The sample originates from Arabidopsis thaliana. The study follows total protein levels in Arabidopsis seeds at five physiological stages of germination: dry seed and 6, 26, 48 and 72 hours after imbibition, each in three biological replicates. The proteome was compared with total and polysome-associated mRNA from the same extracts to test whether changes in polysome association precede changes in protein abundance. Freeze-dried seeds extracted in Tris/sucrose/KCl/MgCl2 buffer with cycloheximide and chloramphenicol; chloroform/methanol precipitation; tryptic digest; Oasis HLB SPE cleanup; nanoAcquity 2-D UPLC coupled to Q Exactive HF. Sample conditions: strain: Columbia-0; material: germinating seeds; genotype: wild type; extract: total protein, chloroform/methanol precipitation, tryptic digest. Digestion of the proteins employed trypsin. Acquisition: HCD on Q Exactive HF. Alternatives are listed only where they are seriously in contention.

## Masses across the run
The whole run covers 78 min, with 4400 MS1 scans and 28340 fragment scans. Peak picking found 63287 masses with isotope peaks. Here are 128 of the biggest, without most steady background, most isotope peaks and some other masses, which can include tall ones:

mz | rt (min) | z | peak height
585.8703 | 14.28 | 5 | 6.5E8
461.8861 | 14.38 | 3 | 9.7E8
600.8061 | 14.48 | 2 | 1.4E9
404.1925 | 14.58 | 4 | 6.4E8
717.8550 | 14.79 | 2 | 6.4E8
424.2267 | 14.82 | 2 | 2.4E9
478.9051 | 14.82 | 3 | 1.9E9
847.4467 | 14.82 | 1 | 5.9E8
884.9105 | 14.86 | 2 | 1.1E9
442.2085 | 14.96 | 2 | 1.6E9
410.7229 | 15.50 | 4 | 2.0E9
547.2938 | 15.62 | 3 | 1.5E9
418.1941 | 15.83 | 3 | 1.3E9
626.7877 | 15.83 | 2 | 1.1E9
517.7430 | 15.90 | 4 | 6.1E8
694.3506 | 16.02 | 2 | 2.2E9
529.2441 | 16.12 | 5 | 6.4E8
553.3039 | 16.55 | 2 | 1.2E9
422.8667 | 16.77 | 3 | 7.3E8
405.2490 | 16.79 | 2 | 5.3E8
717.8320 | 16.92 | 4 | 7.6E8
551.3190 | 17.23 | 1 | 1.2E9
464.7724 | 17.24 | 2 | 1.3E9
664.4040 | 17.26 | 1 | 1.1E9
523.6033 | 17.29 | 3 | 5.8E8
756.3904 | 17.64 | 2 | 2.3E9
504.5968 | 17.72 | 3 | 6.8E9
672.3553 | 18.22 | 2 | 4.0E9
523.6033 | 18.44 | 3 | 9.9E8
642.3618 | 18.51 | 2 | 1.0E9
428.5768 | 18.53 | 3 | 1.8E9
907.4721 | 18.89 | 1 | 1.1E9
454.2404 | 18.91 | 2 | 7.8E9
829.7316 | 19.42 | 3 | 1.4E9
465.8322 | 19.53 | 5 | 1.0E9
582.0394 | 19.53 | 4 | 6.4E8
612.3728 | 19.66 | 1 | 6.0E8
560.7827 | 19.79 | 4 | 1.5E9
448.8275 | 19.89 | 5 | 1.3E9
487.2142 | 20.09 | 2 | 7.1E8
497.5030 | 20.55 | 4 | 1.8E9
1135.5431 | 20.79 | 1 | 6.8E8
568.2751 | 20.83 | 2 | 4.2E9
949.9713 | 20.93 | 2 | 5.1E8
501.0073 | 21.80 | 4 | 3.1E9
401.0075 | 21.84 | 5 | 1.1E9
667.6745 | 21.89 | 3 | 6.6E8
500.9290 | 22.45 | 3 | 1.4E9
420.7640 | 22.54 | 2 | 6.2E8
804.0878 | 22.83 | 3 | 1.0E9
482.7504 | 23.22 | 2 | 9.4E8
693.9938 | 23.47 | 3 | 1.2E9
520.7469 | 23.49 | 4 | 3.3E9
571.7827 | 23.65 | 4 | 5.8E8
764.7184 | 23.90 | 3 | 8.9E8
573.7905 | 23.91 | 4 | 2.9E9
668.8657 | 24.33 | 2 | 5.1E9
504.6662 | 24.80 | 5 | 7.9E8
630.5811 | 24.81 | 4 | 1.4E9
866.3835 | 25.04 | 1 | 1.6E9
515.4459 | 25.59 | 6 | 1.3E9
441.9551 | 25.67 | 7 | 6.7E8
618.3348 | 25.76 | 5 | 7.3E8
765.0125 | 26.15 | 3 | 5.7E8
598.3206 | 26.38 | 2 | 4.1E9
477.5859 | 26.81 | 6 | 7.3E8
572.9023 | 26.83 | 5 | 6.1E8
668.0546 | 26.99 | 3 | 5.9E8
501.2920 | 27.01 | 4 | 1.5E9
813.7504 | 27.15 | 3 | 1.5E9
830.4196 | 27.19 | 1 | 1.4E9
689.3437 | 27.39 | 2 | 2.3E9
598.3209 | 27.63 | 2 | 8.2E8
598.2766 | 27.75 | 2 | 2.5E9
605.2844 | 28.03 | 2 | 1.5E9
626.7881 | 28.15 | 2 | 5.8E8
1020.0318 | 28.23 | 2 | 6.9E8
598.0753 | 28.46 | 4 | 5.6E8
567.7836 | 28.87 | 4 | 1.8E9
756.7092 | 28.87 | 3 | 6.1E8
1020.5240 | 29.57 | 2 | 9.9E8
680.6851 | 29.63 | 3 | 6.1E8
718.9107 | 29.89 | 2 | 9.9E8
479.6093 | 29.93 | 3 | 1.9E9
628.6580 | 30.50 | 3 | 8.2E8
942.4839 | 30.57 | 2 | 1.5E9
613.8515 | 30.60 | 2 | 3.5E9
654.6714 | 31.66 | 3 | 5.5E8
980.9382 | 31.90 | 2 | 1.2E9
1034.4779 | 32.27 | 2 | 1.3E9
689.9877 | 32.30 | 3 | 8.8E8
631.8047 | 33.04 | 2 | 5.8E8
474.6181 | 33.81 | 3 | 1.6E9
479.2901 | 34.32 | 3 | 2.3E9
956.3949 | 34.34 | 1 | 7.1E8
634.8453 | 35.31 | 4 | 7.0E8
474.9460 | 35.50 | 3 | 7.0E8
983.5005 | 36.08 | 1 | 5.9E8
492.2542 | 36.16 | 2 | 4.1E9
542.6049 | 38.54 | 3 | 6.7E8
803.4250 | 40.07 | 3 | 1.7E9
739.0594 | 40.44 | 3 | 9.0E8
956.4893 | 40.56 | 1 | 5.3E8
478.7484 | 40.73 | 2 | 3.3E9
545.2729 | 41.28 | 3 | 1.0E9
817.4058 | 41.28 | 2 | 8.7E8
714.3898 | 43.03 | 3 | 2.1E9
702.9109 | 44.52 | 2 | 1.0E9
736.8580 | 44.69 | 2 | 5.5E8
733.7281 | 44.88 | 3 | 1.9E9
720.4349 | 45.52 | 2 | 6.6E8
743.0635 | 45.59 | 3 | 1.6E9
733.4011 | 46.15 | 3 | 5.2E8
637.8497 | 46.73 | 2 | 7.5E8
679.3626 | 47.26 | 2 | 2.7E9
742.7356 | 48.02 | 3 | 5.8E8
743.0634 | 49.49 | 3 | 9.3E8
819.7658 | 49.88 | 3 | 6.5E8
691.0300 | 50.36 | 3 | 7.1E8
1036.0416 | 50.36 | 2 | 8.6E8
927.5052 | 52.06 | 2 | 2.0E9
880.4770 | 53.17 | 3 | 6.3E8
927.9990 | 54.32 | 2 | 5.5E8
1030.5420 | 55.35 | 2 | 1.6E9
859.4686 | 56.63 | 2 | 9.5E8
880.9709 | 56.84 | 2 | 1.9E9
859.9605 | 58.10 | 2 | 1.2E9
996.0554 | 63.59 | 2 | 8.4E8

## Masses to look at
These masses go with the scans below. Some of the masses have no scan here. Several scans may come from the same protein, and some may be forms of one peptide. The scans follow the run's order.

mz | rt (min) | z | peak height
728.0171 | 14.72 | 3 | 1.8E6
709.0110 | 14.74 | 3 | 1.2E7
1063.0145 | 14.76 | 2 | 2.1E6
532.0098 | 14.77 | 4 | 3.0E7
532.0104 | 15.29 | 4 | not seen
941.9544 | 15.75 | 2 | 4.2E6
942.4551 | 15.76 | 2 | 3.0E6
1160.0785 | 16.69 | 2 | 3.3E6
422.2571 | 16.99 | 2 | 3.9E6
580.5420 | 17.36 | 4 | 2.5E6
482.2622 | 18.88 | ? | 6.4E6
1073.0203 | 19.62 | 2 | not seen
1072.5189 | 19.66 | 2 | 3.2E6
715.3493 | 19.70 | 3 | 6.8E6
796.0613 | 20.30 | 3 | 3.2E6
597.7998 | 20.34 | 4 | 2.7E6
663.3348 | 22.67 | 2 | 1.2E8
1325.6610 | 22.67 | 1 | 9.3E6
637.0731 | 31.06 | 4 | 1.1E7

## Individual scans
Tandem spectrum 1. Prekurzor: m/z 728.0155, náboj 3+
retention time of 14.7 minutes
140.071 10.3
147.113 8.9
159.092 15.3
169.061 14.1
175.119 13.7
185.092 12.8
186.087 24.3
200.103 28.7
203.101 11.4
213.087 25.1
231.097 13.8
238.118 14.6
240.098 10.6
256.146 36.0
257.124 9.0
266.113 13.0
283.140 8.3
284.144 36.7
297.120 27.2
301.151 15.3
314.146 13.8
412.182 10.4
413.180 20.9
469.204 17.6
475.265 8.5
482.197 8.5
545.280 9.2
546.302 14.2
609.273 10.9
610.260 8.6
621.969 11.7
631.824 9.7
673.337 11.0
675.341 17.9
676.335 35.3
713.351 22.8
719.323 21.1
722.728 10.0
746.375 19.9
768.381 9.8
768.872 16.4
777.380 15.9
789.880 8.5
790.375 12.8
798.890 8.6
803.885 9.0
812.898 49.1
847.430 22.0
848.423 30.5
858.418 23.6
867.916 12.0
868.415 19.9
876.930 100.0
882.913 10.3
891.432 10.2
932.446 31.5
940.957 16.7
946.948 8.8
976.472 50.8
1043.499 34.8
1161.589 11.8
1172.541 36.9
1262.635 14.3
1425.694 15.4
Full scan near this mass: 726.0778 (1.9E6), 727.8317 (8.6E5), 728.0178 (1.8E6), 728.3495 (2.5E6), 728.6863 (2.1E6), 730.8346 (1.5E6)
Best match: ETAQGAAQYTK[Carbamidomethyl]ETAEAGRDK
Confidence: 70%
Peaks accounted for: {"876.930": "y16^2+", "976.472": "y9", "812.898": "y14^2+", "932.446": "y17-NH3^2+", "848.423": "y15^2+", "200.103": "int AQ", "213.087": "b2-H2O", "186.087": "int QG", "713.351": "y12^2+", "847.430": "y8", "868.415": "y16-NH3^2+", "746.375": "y7", "675.341": "y6", "469.204": "b5-H2O", "940.957": "y17^2+", "768.872": "y13-NH3^2+", "777.380": "y13^2+", "1425.694": "y12", "301.151": "int TAQ", "1262.635": "y11", "546.302": "y5", "231.097": "b2", "867.916": "y16-H2O^2+", "1161.589": "y10", "203.101": "a2", "412.182": "b4-H2O", "882.913": "b17^2+", "768.381": "y13-H2O^2+", "631.824": "y11^2+", "257.124": "int AQG", "803.885": "y14-H2O^2+", "147.113": "y1", "475.265": "y4", "283.140": "int TAQ-H2O"}

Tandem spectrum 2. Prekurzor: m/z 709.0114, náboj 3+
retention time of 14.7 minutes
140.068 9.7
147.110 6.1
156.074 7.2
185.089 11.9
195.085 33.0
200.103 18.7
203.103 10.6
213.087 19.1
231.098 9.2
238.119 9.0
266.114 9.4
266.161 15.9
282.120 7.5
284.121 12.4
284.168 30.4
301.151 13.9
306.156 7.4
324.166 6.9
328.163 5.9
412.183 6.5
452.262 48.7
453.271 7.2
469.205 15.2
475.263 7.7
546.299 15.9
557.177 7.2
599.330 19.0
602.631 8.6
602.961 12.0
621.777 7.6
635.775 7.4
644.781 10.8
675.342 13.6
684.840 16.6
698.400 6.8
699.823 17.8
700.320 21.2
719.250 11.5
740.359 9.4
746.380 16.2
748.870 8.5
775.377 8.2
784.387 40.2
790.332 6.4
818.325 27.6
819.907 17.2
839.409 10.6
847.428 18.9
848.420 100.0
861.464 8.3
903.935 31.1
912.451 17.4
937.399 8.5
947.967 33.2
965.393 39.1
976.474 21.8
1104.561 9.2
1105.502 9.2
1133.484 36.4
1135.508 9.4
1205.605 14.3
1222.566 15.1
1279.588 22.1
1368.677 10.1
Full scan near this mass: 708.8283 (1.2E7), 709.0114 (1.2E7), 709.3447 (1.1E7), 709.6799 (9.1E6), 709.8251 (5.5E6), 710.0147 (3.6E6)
Best match: ETAQGAAQYTKETAEAGRDK
Confidence: 99%
Peaks accounted for: {"848.420": "y16^2+", "784.387": "y14^2+", "947.967": "y18^2+", "903.935": "y17-NH3^2+", "976.474": "y9", "213.087": "b2-H2O", "847.428": "y8", "200.103": "int AQ", "912.451": "y17^2+", "819.907": "y15^2+", "684.840": "y12^2+", "746.380": "y7", "546.299": "y5", "469.205": "b5-H2O", "1205.605": "y11", "301.151": "int TAQ", "675.342": "y6", "284.121": "b3-H2O", "203.103": "a2", "839.409": "y16-H2O^2+", "1368.677": "y12", "740.359": "y13-NH3^2+", "1104.561": "y10", "231.098": "b2", "748.870": "y13^2+", "775.377": "y14-H2O^2+", "475.263": "y4", "412.183": "b4-H2O", "328.163": "int AQGA"}
Probable co-eluting peptide: HGSC[Carbamidomethyl]NYVFPAHK, 2+, precursor 708.83. Ions: b3 282.120, y4 452.262, y5 599.330, y6 698.400, b7 818.325, y7 861.464, b8 965.393, b10 1133.484, y10 1222.566, y11 1279.588

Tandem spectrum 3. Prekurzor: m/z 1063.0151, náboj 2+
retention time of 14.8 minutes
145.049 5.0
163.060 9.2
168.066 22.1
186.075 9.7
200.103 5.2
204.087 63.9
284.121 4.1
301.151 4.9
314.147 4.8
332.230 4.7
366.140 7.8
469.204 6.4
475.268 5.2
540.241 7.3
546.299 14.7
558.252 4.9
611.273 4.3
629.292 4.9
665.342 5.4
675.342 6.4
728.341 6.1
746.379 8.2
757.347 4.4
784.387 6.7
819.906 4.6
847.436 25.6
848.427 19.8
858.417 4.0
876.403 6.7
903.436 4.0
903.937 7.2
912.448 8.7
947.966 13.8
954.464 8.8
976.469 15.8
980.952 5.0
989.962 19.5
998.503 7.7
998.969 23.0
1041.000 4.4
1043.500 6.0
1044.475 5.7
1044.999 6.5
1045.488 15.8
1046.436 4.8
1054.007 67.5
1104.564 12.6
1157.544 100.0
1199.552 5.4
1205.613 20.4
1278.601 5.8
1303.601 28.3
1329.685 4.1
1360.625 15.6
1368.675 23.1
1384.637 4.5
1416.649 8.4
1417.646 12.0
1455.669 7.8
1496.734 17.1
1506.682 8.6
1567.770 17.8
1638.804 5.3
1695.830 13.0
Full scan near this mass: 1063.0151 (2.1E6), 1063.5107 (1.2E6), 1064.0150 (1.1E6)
The same neutral mass as scan 2, in a different charge state and at about the same time. Shared peaks include that scan's y10, y11, y12, y14^2+, y15^2+, y16^2+, y17^2+ and y18^2+.
Best match: ETAQGAAQYTKETAEAGRDK
Confidence: 99%
Peaks accounted for: {"1054.007": "prec-H2O^2+", "1368.675": "y12", "1205.613": "y11", "848.427": "y16^2+", "989.962": "b19^2+", "1567.770": "y14", "1496.734": "y13", "976.469": "y9", "546.299": "y5", "947.966": "y18^2+", "1695.830": "y16", "1104.564": "y10", "912.448": "y17^2+", "746.379": "y7", "540.241": "b6-H2O", "903.937": "y17-NH3^2+", "784.387": "y14^2+", "675.342": "y6", "469.204": "b5-H2O", "1278.601": "b12", "1638.804": "y15", "475.268": "y4", "200.103": "int AQ", "980.952": "b19-H2O^2+", "301.151": "int TAQ", "558.252": "b6", "629.292": "b7", "819.906": "y15^2+", "757.347": "b8", "611.273": "b7-H2O", "284.121": "b3-H2O", "903.436": "y17-H2O^2+"}

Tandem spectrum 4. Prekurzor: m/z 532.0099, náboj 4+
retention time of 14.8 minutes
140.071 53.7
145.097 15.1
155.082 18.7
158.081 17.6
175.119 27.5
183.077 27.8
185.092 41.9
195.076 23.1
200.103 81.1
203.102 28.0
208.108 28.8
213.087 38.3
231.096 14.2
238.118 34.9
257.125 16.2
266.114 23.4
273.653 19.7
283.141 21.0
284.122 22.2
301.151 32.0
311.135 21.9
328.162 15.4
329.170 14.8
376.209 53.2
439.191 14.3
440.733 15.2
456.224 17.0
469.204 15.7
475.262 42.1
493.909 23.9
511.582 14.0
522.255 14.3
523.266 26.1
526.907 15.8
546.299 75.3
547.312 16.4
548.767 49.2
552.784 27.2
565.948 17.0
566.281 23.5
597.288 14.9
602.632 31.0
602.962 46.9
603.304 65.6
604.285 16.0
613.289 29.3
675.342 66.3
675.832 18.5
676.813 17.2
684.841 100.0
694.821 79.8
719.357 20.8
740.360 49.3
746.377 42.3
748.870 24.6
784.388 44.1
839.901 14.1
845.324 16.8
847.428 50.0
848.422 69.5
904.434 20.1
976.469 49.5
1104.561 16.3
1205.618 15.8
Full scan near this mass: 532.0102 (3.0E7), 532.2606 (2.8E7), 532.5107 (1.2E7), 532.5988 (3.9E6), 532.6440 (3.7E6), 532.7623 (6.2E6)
The same neutral mass as scan 2, in a different charge state and at about the same time. Shared peaks include scan 2's y8, y9, y10, y11, y12^2+, y13^2+, y14^2+ and y16^2+.
Best match: ETAQGAAQYTKETAEAGRDK
Confidence: 99%
Peaks accounted for: {"684.841": "y12^2+", "200.103": "int AQ", "546.299": "y5", "848.422": "y16^2+", "675.342": "y6", "603.304": "y11^2+", "847.428": "y8", "976.469": "y9", "740.360": "y13-NH3^2+", "784.388": "y14^2+", "746.377": "y7", "475.262": "y4", "213.087": "b2-H2O", "301.151": "int TAQ", "203.102": "a2", "552.784": "y10^2+", "523.266": "y14^3+", "748.870": "y13^2+", "566.281": "b11-H2O^2+", "284.122": "b3-H2O", "283.141": "int TAQ-H2O", "273.653": "y5^2+", "675.832": "y12-H2O^2+", "565.948": "y16^3+", "1104.561": "y10", "257.125": "int AQG", "1205.618": "y11", "469.204": "b5-H2O", "328.162": "int AQGA", "329.170": "y6-H2O^2+", "522.255": "int YTKE", "231.096": "b2", "839.901": "y16-NH3^2+"}

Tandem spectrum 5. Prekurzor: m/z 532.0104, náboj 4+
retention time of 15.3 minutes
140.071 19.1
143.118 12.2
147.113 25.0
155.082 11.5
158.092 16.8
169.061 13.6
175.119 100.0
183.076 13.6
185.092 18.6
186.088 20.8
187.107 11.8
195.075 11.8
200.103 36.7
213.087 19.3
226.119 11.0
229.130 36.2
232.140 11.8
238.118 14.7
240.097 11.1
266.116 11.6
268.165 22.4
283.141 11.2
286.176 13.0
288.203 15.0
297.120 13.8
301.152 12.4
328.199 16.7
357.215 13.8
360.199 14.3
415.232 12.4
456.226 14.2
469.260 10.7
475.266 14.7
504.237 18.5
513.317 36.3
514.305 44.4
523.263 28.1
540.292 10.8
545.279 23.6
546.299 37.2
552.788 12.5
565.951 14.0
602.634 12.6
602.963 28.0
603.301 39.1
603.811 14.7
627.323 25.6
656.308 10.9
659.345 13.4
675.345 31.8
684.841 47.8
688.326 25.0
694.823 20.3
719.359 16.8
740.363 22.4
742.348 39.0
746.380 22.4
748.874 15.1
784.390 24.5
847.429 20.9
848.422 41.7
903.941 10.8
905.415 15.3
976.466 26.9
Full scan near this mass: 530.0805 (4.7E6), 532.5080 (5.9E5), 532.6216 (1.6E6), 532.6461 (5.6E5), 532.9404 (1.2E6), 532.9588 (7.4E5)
Same neutral mass as scan 2, at another charge. The peaks in common include scan 2's y6, y7, y8, y9, y12^2+, y13^2+, y14^2+ and y16^2+.
Best match: ETAQGAAQYTKETAEAGRDK
Confidence: 99%
Peaks accounted for: {"684.841": "y12^2+", "848.422": "y16^2+", "546.299": "y5", "200.103": "int GAA", "229.130": "y4-H2O^2+", "675.345": "y6", "523.263": "y14^3+", "976.466": "y9", "147.113": "y1", "784.390": "y14^2+", "746.380": "y7", "740.363": "y13-NH3^2+", "847.429": "y8", "213.087": "b2-H2O", "748.874": "y13^2+", "475.266": "y4", "565.951": "y16^3+", "552.788": "y10^2+", "301.152": "int TAQ", "283.141": "int TAQ-H2O", "903.941": "y17-NH3^2+"}

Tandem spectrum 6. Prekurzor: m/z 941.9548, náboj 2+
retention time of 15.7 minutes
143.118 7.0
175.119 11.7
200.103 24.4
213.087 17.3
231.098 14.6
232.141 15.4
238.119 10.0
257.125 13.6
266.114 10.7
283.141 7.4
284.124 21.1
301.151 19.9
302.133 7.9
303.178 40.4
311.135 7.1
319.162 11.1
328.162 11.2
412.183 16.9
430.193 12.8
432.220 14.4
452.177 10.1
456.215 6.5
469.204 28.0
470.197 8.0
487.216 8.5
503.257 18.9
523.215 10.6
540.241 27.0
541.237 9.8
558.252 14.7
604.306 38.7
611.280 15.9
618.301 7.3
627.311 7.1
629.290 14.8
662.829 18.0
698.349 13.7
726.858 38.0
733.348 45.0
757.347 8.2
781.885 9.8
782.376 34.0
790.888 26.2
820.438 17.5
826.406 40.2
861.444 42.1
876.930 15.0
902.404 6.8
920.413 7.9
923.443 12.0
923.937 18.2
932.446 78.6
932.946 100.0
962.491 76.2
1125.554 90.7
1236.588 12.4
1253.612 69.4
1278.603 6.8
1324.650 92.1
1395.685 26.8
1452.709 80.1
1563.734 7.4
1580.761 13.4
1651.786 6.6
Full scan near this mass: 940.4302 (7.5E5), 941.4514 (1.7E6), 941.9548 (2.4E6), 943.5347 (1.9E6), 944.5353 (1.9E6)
Best match: ETAQGAAQYTKETAEAGR with an M+1 precursor
Confidence: 99%
Peaks accounted for: {"932.946": "prec-NH3^2+", "1324.650": "y12", "1125.554": "y10", "1452.709": "y14", "932.446": "prec-H2O^2+", "962.491": "y9", "1253.612": "y11", "733.348": "y7", "861.444": "y8", "303.178": "y3", "826.406": "y16^2+", "604.306": "y6", "726.858": "y14^2+", "782.376": "y15-NH3^2+", "469.204": "b5-H2O", "540.241": "b6-H2O", "1395.685": "y13", "790.888": "y15^2+", "200.103": "int AQ", "284.124": "b3-H2O", "301.151": "int TAQ", "503.257": "y5", "662.829": "y12^2+", "213.087": "b2-H2O", "412.183": "b4-H2O", "611.280": "b7-H2O", "232.141": "y2", "876.930": "y17^2+", "629.290": "b7", "558.252": "b6", "231.098": "b2", "432.220": "y4", "698.349": "y13^2+", "257.125": "int AQG", "1580.761": "y15", "430.193": "b4", "1236.588": "y11-NH3", "175.119": "y1", "328.162": "int AQGA", "781.885": "y15-H2O^2+", "487.216": "b5", "757.347": "b8", "920.413": "b9", "302.133": "b3", "1563.734": "y15-NH3", "283.141": "int TAQ-H2O", "618.301": "y11-H2O^2+", "627.311": "y11^2+", "902.404": "b9-H2O", "1278.603": "b12"}

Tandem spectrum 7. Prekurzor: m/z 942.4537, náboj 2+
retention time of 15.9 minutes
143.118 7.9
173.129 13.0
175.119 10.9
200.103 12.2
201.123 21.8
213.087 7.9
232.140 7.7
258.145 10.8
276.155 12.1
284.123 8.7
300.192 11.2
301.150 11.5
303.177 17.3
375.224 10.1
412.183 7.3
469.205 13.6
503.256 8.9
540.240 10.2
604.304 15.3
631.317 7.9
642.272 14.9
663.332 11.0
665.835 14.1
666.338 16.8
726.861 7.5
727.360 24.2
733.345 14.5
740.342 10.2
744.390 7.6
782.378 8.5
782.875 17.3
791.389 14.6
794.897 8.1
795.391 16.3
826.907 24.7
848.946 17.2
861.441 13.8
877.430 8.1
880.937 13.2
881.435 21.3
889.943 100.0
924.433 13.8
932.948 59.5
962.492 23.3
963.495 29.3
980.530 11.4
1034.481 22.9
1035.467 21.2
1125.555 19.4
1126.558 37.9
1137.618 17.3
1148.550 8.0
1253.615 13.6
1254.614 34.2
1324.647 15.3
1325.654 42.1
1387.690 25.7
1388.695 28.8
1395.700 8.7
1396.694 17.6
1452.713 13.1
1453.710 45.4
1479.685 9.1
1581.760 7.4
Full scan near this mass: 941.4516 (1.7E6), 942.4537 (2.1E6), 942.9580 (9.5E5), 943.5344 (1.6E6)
Best match: ETAQGAAQYTKETAEAGR with an M+2 precursor
Confidence: 75%
Runners-up: ETAQGAAQ[Deamidated]YTKETAEAGR with an M+1 precursor - 20%
The 1 Da shift has two readings: isotope or deamidation.
Fragments explained for the leading candidate: {"932.948": "prec-NH3^2+", "1453.710": "y14 13C", "1325.654": "y12 13C", "1126.558": "y10 13C", "1254.614": "y11 13C", "963.495": "y9 13C", "727.360": "y14^2+ 13C", "962.492": "y9", "1125.555": "y10", "1396.694": "y13 13C", "782.875": "y15-NH3^2+ 13C", "303.177": "y3", "604.304": "y6", "1324.647": "y12", "733.345": "y7", "861.441": "y8", "469.205": "b5-H2O", "1253.615": "y11", "1452.713": "y14", "200.103": "int GAA", "301.150": "int TAQ", "175.119": "y1", "540.240": "b6-H2O", "503.256": "y5", "284.123": "b3-H2O", "1395.700": "y13", "782.378": "y15-NH3^2+", "213.087": "b2-H2O", "232.140": "y2", "726.861": "y14^2+", "412.183": "b4-H2O"}

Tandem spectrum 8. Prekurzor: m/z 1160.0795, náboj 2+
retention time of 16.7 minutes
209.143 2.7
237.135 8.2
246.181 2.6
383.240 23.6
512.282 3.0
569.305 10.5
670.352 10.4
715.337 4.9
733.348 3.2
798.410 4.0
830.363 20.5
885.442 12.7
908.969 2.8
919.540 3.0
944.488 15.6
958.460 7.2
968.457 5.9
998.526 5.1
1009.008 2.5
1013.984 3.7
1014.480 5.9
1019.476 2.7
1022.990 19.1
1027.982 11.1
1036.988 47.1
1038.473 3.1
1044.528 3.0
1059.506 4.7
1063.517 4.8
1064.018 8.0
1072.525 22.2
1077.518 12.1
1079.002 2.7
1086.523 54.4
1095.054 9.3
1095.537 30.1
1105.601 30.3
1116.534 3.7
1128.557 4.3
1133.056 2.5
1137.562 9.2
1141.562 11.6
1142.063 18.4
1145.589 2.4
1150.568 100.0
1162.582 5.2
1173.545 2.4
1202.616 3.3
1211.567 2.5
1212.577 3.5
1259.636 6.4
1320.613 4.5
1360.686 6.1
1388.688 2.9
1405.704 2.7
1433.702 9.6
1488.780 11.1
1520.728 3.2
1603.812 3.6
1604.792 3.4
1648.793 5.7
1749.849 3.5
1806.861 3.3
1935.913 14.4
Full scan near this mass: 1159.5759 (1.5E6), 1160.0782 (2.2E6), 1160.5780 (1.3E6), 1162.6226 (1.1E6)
Best match: ETAEAGRDKTGGFLSQTGEHVK with an M+1 precursor
Confidence: 99%
Peaks accounted for: {"1150.568": "prec-H2O^2+", "1086.523": "b21^2+", "1036.988": "b20^2+", "383.240": "y3", "830.363": "b8", "944.488": "y18^2+", "1935.913": "b19", "885.442": "y8", "1077.518": "b21-H2O^2+", "1027.982": "b20-H2O^2+", "1488.780": "y14", "569.305": "y5", "670.352": "y6", "1433.702": "b14", "1095.054": "y21^2+", "237.135": "int HV", "958.460": "b9", "1259.636": "y12", "1360.686": "y13", "968.457": "b19^2+", "1648.793": "b16", "998.526": "y9", "715.337": "b7", "1059.506": "b10", "1320.613": "b13", "798.410": "y7", "1116.534": "b11", "1603.812": "y15", "1749.849": "b17", "1202.616": "y11", "1806.861": "b18", "1520.728": "b15", "512.282": "y4", "1044.528": "y20^2+", "908.969": "y17^2+", "1405.704": "a14", "246.181": "y2", "1009.008": "y19^2+", "1145.589": "y10", "1173.545": "b12"}

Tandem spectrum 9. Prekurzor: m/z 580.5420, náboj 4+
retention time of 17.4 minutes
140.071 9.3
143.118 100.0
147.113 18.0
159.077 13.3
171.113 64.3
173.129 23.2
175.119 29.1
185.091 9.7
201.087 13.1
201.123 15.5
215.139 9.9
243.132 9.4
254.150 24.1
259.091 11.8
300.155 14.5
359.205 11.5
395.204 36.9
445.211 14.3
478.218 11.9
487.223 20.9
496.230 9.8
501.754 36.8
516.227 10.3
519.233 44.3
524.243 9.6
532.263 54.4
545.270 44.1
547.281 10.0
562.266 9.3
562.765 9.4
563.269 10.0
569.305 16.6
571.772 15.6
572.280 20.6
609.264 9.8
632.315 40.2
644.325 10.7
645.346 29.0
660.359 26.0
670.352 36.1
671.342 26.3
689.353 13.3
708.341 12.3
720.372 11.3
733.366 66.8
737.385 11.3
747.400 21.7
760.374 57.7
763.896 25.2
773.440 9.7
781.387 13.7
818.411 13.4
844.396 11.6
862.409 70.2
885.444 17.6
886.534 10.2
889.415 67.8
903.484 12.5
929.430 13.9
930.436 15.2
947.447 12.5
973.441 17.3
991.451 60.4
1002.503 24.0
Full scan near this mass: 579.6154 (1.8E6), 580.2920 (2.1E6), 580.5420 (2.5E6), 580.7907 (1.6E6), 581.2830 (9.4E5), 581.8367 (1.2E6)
Best match: ETAEAGRDKTGGFLSQTGEHVK with an M+1 precursor
Confidence: 60%
Peaks accounted for: {"670.352": "y6", "147.113": "y1", "885.444": "y8", "569.305": "y5", "781.387": "y7-NH3", "708.341": "b14-H2O^2+"}

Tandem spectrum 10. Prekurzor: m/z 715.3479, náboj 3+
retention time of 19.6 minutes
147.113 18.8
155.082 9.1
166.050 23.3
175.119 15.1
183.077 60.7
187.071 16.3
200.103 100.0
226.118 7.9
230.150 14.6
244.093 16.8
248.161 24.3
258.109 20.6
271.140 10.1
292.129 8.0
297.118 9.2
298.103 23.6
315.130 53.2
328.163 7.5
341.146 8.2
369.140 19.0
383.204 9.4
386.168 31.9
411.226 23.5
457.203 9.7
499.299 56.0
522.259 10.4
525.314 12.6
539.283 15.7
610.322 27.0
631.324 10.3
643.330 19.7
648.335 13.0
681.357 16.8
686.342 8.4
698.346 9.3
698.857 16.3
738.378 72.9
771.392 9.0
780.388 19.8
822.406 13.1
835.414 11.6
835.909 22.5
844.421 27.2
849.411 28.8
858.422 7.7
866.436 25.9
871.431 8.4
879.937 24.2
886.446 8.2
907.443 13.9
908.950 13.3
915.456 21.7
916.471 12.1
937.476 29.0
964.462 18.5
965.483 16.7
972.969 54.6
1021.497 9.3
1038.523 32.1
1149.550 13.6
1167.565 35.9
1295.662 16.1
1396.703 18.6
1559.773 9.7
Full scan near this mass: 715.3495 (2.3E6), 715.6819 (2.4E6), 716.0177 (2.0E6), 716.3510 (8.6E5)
Best match: AQDAAQYTKETAQGAAQYTK
Confidence: 99%
Peaks accounted for: {"200.103": "b2", "738.378": "y7", "183.077": "b2-NH3", "972.969": "y18^2+", "315.130": "b3", "1167.565": "y11", "1038.523": "y10", "386.168": "b4", "937.476": "y9", "849.411": "y8-NH3", "844.421": "y15^2+", "610.322": "y5", "866.436": "y8", "248.161": "y2", "879.937": "y16^2+", "298.103": "b3-NH3", "411.226": "y3", "835.909": "y15-NH3^2+", "915.456": "y17^2+", "258.109": "int DAA", "780.388": "y14^2+", "369.140": "b4-NH3", "147.113": "y1", "1396.703": "y13", "964.462": "y18-NH3^2+", "244.093": "int QD", "681.357": "y6", "187.071": "int DA", "698.857": "y13^2+", "1295.662": "y12", "539.283": "y4", "230.150": "y2-H2O", "1149.550": "y11-H2O", "648.335": "y12^2+", "835.414": "y15-H2O^2+", "522.259": "y4-NH3", "271.140": "int AAQ", "1559.773": "y14", "457.203": "b5", "1021.497": "y10-NH3", "297.118": "b3-H2O", "871.431": "y16-NH3^2+", "292.129": "int QY", "328.163": "int AQGA"}

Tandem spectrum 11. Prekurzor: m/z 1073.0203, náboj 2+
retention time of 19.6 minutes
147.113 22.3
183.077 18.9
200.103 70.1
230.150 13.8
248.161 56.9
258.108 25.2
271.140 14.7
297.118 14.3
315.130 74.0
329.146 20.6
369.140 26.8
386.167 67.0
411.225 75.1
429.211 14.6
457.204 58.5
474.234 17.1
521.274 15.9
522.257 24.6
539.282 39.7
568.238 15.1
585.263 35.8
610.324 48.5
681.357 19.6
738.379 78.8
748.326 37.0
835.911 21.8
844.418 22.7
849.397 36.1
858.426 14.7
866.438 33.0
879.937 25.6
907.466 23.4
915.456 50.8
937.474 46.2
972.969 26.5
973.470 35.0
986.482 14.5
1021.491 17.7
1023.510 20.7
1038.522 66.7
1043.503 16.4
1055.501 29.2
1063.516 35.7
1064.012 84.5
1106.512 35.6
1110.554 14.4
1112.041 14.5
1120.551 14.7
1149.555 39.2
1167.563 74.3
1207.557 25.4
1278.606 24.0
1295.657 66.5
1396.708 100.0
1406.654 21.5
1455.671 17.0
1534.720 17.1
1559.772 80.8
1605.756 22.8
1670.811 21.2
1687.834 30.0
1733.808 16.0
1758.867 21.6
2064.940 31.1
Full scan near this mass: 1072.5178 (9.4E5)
Best match: AQDAAQYTKETAQGAAQYTK with an M+1 precursor
Confidence: 99%
Peaks accounted for: {"1396.708": "y13", "1064.012": "prec-NH3^2+", "1559.772": "y14", "738.379": "y7", "411.225": "y3", "1167.563": "y11", "315.130": "b3", "200.103": "b2", "386.167": "b4", "1038.522": "y10", "1295.657": "y12", "457.204": "b5", "248.161": "y2", "915.456": "y17^2+", "610.324": "y5", "937.474": "y9", "539.282": "y4", "1149.555": "y11-H2O", "748.326": "b7", "585.263": "b6", "1063.516": "prec-H2O^2+", "1106.512": "b10", "973.470": "y18^2+ 13C", "866.438": "y8", "1687.834": "y15", "369.140": "b4-NH3", "972.969": "y18^2+", "879.937": "y16^2+", "1207.557": "b11", "258.108": "int DAA", "522.257": "y4-NH3", "1278.606": "b12", "1605.756": "b16", "844.418": "y15^2+", "147.113": "y1", "835.911": "y15-NH3^2+", "1758.867": "y16", "1406.654": "b13", "1670.811": "y15-NH3", "681.357": "y6", "183.077": "b2-NH3", "1021.491": "y10-NH3", "1534.720": "b15", "1733.808": "b17", "521.274": "y4-H2O", "568.238": "b6-NH3", "271.140": "int AAQ", "429.211": "a5", "297.118": "b3-H2O", "230.150": "y2-H2O"}

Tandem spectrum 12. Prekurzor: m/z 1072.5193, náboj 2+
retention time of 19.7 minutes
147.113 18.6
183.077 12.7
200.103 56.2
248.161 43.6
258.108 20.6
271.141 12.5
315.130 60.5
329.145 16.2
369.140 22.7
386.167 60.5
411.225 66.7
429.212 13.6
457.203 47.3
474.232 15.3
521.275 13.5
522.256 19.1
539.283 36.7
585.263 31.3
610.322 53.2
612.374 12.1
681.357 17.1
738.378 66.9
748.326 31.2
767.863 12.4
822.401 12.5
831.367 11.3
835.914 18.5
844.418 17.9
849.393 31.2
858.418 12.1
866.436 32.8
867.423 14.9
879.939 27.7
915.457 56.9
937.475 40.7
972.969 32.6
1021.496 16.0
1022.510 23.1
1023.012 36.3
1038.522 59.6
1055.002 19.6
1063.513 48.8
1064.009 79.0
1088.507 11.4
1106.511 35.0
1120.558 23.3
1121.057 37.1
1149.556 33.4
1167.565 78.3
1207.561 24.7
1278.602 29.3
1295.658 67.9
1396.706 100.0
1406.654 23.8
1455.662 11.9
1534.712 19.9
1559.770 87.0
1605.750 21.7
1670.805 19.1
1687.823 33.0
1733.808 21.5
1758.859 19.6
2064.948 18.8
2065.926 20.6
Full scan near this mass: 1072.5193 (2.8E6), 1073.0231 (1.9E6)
The same neutral mass as scan 10, in a different charge state and at about the same time. Recurring here: scan 10's y11, y12, y13, y14, y15^2+, y16^2+, y17^2+ and y18^2+.
Best match: AQDAAQYTKETAQGAAQYTK
Confidence: 99%
Peaks accounted for: {"1396.706": "y13", "1559.770": "y14", "1064.009": "prec-NH3^2+", "1167.565": "y11", "1295.658": "y12", "738.378": "y7", "411.225": "y3", "386.167": "b4", "315.130": "b3", "1038.522": "y10", "915.457": "y17^2+", "200.103": "b2", "610.322": "y5", "1063.513": "prec-H2O^2+", "457.203": "b5", "248.161": "y2", "937.475": "y9", "539.283": "y4", "1106.511": "b10", "1149.556": "y11-H2O", "1687.823": "y15", "866.436": "y8", "972.969": "y18^2+", "585.263": "b6", "748.326": "b7", "1278.602": "b12", "879.939": "y16^2+", "1207.561": "b11", "1406.654": "b13", "369.140": "b4-NH3", "1605.750": "b16", "1733.808": "b17", "258.108": "int DAA", "1534.712": "b15", "1758.859": "y16", "522.256": "y4-NH3", "1670.805": "y15-NH3", "147.113": "y1", "844.418": "y15^2+", "681.357": "y6", "1021.496": "y10-NH3", "429.212": "a5", "521.275": "y4-H2O", "183.077": "b2-NH3", "271.141": "int AAQ", "767.863": "b15^2+", "1088.507": "b10-H2O", "831.367": "b8-H2O"}

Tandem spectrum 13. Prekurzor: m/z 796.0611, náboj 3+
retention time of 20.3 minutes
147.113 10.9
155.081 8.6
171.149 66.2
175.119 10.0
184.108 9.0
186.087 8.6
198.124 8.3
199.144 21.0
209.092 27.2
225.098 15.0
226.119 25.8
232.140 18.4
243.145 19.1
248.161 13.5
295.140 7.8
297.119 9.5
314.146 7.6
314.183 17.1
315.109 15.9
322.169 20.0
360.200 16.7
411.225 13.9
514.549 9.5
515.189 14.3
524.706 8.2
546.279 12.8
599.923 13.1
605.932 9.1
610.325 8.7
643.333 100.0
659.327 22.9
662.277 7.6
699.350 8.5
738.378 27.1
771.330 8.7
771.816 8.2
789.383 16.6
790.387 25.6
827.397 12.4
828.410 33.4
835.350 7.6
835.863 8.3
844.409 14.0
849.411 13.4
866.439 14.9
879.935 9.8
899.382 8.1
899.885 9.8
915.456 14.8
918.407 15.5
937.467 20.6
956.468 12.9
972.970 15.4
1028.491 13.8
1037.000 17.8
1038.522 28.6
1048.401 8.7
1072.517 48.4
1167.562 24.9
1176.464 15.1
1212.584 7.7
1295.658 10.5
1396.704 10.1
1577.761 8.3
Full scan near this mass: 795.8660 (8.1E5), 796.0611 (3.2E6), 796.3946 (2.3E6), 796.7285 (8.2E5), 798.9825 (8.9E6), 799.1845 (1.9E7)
Compared with scan 12, the neutral mass is about 242.14 Da heavier. Shared peaks include scan 12's y10, y11, y12, y13, y15^2+, y16^2+, y17^2+ and y18^2+. Shifted by that mass: that scan's b5 to 699.350 (b7 here), b6 to 827.397 (b8 here).
Best match: NKAQDAAQYTKETAQGAAQYTK
Confidence: 99%
Peaks accounted for: {"1072.517": "y20^2+", "1038.522": "y10", "738.378": "y7", "226.119": "b2-NH3", "790.387": "prec-NH3^3+", "1167.562": "y11", "937.467": "y9", "243.145": "b2", "1037.000": "y19^2+", "314.183": "b3", "972.970": "y18^2+", "866.439": "y8", "915.456": "y17^2+", "844.409": "y15^2+", "411.225": "y3", "1028.491": "y19-NH3^2+", "248.161": "y2", "849.411": "y8-NH3", "827.397": "b8", "147.113": "y1", "1295.658": "y12", "1396.704": "y13", "879.935": "y16^2+", "610.325": "y5", "186.087": "int QG", "699.350": "b7"}

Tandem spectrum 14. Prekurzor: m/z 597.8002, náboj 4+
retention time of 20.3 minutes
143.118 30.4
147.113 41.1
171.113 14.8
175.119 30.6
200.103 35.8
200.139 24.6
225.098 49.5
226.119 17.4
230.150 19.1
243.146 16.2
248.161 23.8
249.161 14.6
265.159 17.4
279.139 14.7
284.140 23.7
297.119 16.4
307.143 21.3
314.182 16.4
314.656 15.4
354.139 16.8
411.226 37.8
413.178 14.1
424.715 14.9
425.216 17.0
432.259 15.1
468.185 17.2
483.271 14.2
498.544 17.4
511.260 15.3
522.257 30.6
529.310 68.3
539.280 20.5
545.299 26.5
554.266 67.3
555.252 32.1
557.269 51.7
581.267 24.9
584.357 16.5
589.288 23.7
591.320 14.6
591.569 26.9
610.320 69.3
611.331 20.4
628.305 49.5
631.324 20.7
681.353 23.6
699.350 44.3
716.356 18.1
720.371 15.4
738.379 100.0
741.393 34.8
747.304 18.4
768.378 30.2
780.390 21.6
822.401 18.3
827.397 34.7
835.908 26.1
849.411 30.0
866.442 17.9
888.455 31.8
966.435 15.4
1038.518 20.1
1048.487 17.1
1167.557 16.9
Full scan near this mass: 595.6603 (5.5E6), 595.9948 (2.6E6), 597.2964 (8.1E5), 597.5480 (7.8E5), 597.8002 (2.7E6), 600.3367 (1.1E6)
Best match: NKAQDAAQYTKETAQGAAQYTK with an M+2 precursor
Confidence: 99%
Peaks accounted for: {"738.379": "y7", "610.320": "y5", "557.269": "b5", "628.305": "b6", "699.350": "b7", "147.113": "y1", "411.226": "y3", "200.103": "int AQ", "827.397": "b8", "522.257": "y4-NH3", "849.411": "y8-NH3", "835.908": "y15-NH3^2+", "200.139": "int KA", "248.161": "y2", "681.353": "y6", "780.390": "y14^2+", "539.280": "y4", "1038.518": "y10", "230.150": "y2-H2O", "716.356": "b13-H2O^2+", "866.442": "y8", "226.119": "b2-NH3", "425.216": "b4-NH3", "1167.557": "y11", "314.182": "b3", "243.146": "b2", "314.656": "b6^2+", "720.371": "y7-H2O", "511.260": "y10-NH3^2+", "424.715": "y8-H2O^2+", "279.139": "b5^2+"}

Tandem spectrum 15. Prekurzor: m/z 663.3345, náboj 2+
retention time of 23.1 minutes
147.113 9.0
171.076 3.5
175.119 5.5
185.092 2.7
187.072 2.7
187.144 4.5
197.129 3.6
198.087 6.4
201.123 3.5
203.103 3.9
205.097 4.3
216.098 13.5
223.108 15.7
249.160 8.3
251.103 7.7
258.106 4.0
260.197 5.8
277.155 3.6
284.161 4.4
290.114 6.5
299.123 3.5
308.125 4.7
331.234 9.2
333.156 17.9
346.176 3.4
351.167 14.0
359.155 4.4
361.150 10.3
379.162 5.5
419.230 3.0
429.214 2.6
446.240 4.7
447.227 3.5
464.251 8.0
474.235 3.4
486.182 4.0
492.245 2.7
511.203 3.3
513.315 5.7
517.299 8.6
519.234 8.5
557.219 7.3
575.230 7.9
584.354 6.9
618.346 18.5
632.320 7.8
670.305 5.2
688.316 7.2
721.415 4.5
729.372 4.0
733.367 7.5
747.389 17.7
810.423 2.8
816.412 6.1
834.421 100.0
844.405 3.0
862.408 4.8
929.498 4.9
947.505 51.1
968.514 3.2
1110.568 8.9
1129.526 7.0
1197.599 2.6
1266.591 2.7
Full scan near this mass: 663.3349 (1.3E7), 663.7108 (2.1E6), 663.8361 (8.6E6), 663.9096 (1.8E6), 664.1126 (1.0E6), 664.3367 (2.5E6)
Best match: AGSYLSETGEAIK
Confidence: 99%
Peaks accounted for: {"834.421": "y8", "947.505": "y9", "618.346": "y6", "747.389": "y7", "223.108": "int SY-CO", "351.167": "a4", "216.098": "b3", "361.150": "b4-H2O", "331.234": "y3", "147.113": "y1", "1110.568": "y10", "517.299": "y5", "249.160": "int YL-CO", "464.251": "a5", "251.103": "int SY", "290.114": "int GSY-H2O", "198.087": "b3-H2O", "816.412": "y8-H2O", "260.197": "y2", "379.162": "b4", "929.498": "y9-H2O", "308.125": "int GSY", "359.155": "int TGEA", "258.106": "int GEA", "729.372": "y7-H2O", "277.155": "int YL", "201.123": "int LS", "474.235": "b5-H2O", "187.072": "int GE", "492.245": "b5", "1197.599": "y11"}

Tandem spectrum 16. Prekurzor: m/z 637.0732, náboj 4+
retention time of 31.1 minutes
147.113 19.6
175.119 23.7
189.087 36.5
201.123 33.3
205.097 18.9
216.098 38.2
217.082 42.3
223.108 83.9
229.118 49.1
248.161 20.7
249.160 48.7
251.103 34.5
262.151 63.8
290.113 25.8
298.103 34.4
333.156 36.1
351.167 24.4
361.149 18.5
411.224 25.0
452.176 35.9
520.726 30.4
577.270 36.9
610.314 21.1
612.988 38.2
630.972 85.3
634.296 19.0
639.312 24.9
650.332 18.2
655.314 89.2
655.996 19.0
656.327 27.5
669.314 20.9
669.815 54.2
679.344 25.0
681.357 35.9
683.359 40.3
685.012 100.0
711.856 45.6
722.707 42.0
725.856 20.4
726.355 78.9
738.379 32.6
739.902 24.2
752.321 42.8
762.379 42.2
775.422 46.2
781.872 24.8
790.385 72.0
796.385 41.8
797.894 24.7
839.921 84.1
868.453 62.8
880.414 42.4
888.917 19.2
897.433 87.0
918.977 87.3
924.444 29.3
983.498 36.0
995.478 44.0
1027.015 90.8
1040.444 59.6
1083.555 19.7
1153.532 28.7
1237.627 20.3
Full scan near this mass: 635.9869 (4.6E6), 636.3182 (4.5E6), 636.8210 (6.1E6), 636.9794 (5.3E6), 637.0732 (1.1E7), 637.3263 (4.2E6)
Best match: AGSYLSETGEAIKNKAQDAAQYTK with an M+1 precursor
Confidence: 99%
Peaks accounted for: {"685.012": "y19^3+", "1027.015": "y19^2+", "918.977": "y17^2+", "868.453": "y16^2+", "775.422": "y14^2+", "995.478": "y9", "722.707": "y20^3+", "796.385": "y7", "683.359": "y12^2+", "612.988": "y17^3+", "216.098": "b3", "983.498": "y18^2+", "681.357": "y6", "924.444": "y8", "656.327": "y18^3+ 13C", "411.224": "y3", "739.902": "y13^2+", "610.314": "y5", "248.161": "y2", "1237.627": "y11", "1083.555": "y20^2+", "147.113": "y1", "655.996": "y18^3+", "361.149": "b4-H2O"}

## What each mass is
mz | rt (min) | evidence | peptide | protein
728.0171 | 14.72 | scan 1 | ETAQGAAQYTK[Carbamidomethyl]ETAEAGRDK (uncertain) | LEA29, if the peptide is right
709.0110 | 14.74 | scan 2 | ETAQGAAQYTKETAEAGRDK | LEA29
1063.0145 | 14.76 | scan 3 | ETAQGAAQYTKETAEAGRDK | LEA29
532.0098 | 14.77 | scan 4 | ETAQGAAQYTKETAEAGRDK | LEA29
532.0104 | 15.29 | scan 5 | ETAQGAAQYTKETAEAGRDK | LEA29
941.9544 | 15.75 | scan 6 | ETAQGAAQYTKETAEAGR with an M+1 precursor | LEA29
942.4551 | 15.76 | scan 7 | ETAQGAAQYTKETAEAGR with an M+2 precursor (uncertain) | LEA29
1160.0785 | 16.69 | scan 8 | ETAEAGRDKTGGFLSQTGEHVK with an M+1 precursor | LEA29
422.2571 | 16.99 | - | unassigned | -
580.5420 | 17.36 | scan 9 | ETAEAGRDKTGGFLSQTGEHVK with an M+1 precursor (uncertain) | LEA29, if the peptide is right
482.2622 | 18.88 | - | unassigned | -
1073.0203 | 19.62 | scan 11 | AQDAAQYTKETAQGAAQYTK with an M+1 precursor | LEA29
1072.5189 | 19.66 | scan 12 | AQDAAQYTKETAQGAAQYTK | LEA29
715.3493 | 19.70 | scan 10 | AQDAAQYTKETAQGAAQYTK | LEA29
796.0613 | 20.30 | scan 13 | NKAQDAAQYTKETAQGAAQYTK | LEA29
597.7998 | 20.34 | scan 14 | NKAQDAAQYTKETAQGAAQYTK with an M+2 precursor | LEA29
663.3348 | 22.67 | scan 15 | AGSYLSETGEAIK | LEA29
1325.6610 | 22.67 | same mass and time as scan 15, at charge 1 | AGSYLSETGEAIK | LEA29
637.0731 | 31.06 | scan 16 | AGSYLSETGEAIKNKAQDAAQYTK with an M+1 precursor | LEA29

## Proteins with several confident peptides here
- Scans 2, 3, 4, 5, 6, 7, 8, 10, 11, 12, 13, 14, 15 and 16: 7 peptides of Late embryogenesis abundant protein 29 (LEA29, Q9LW12). These scans cover residues 119-175 of its 225 residues. Scans 1 and 9 may belong here too.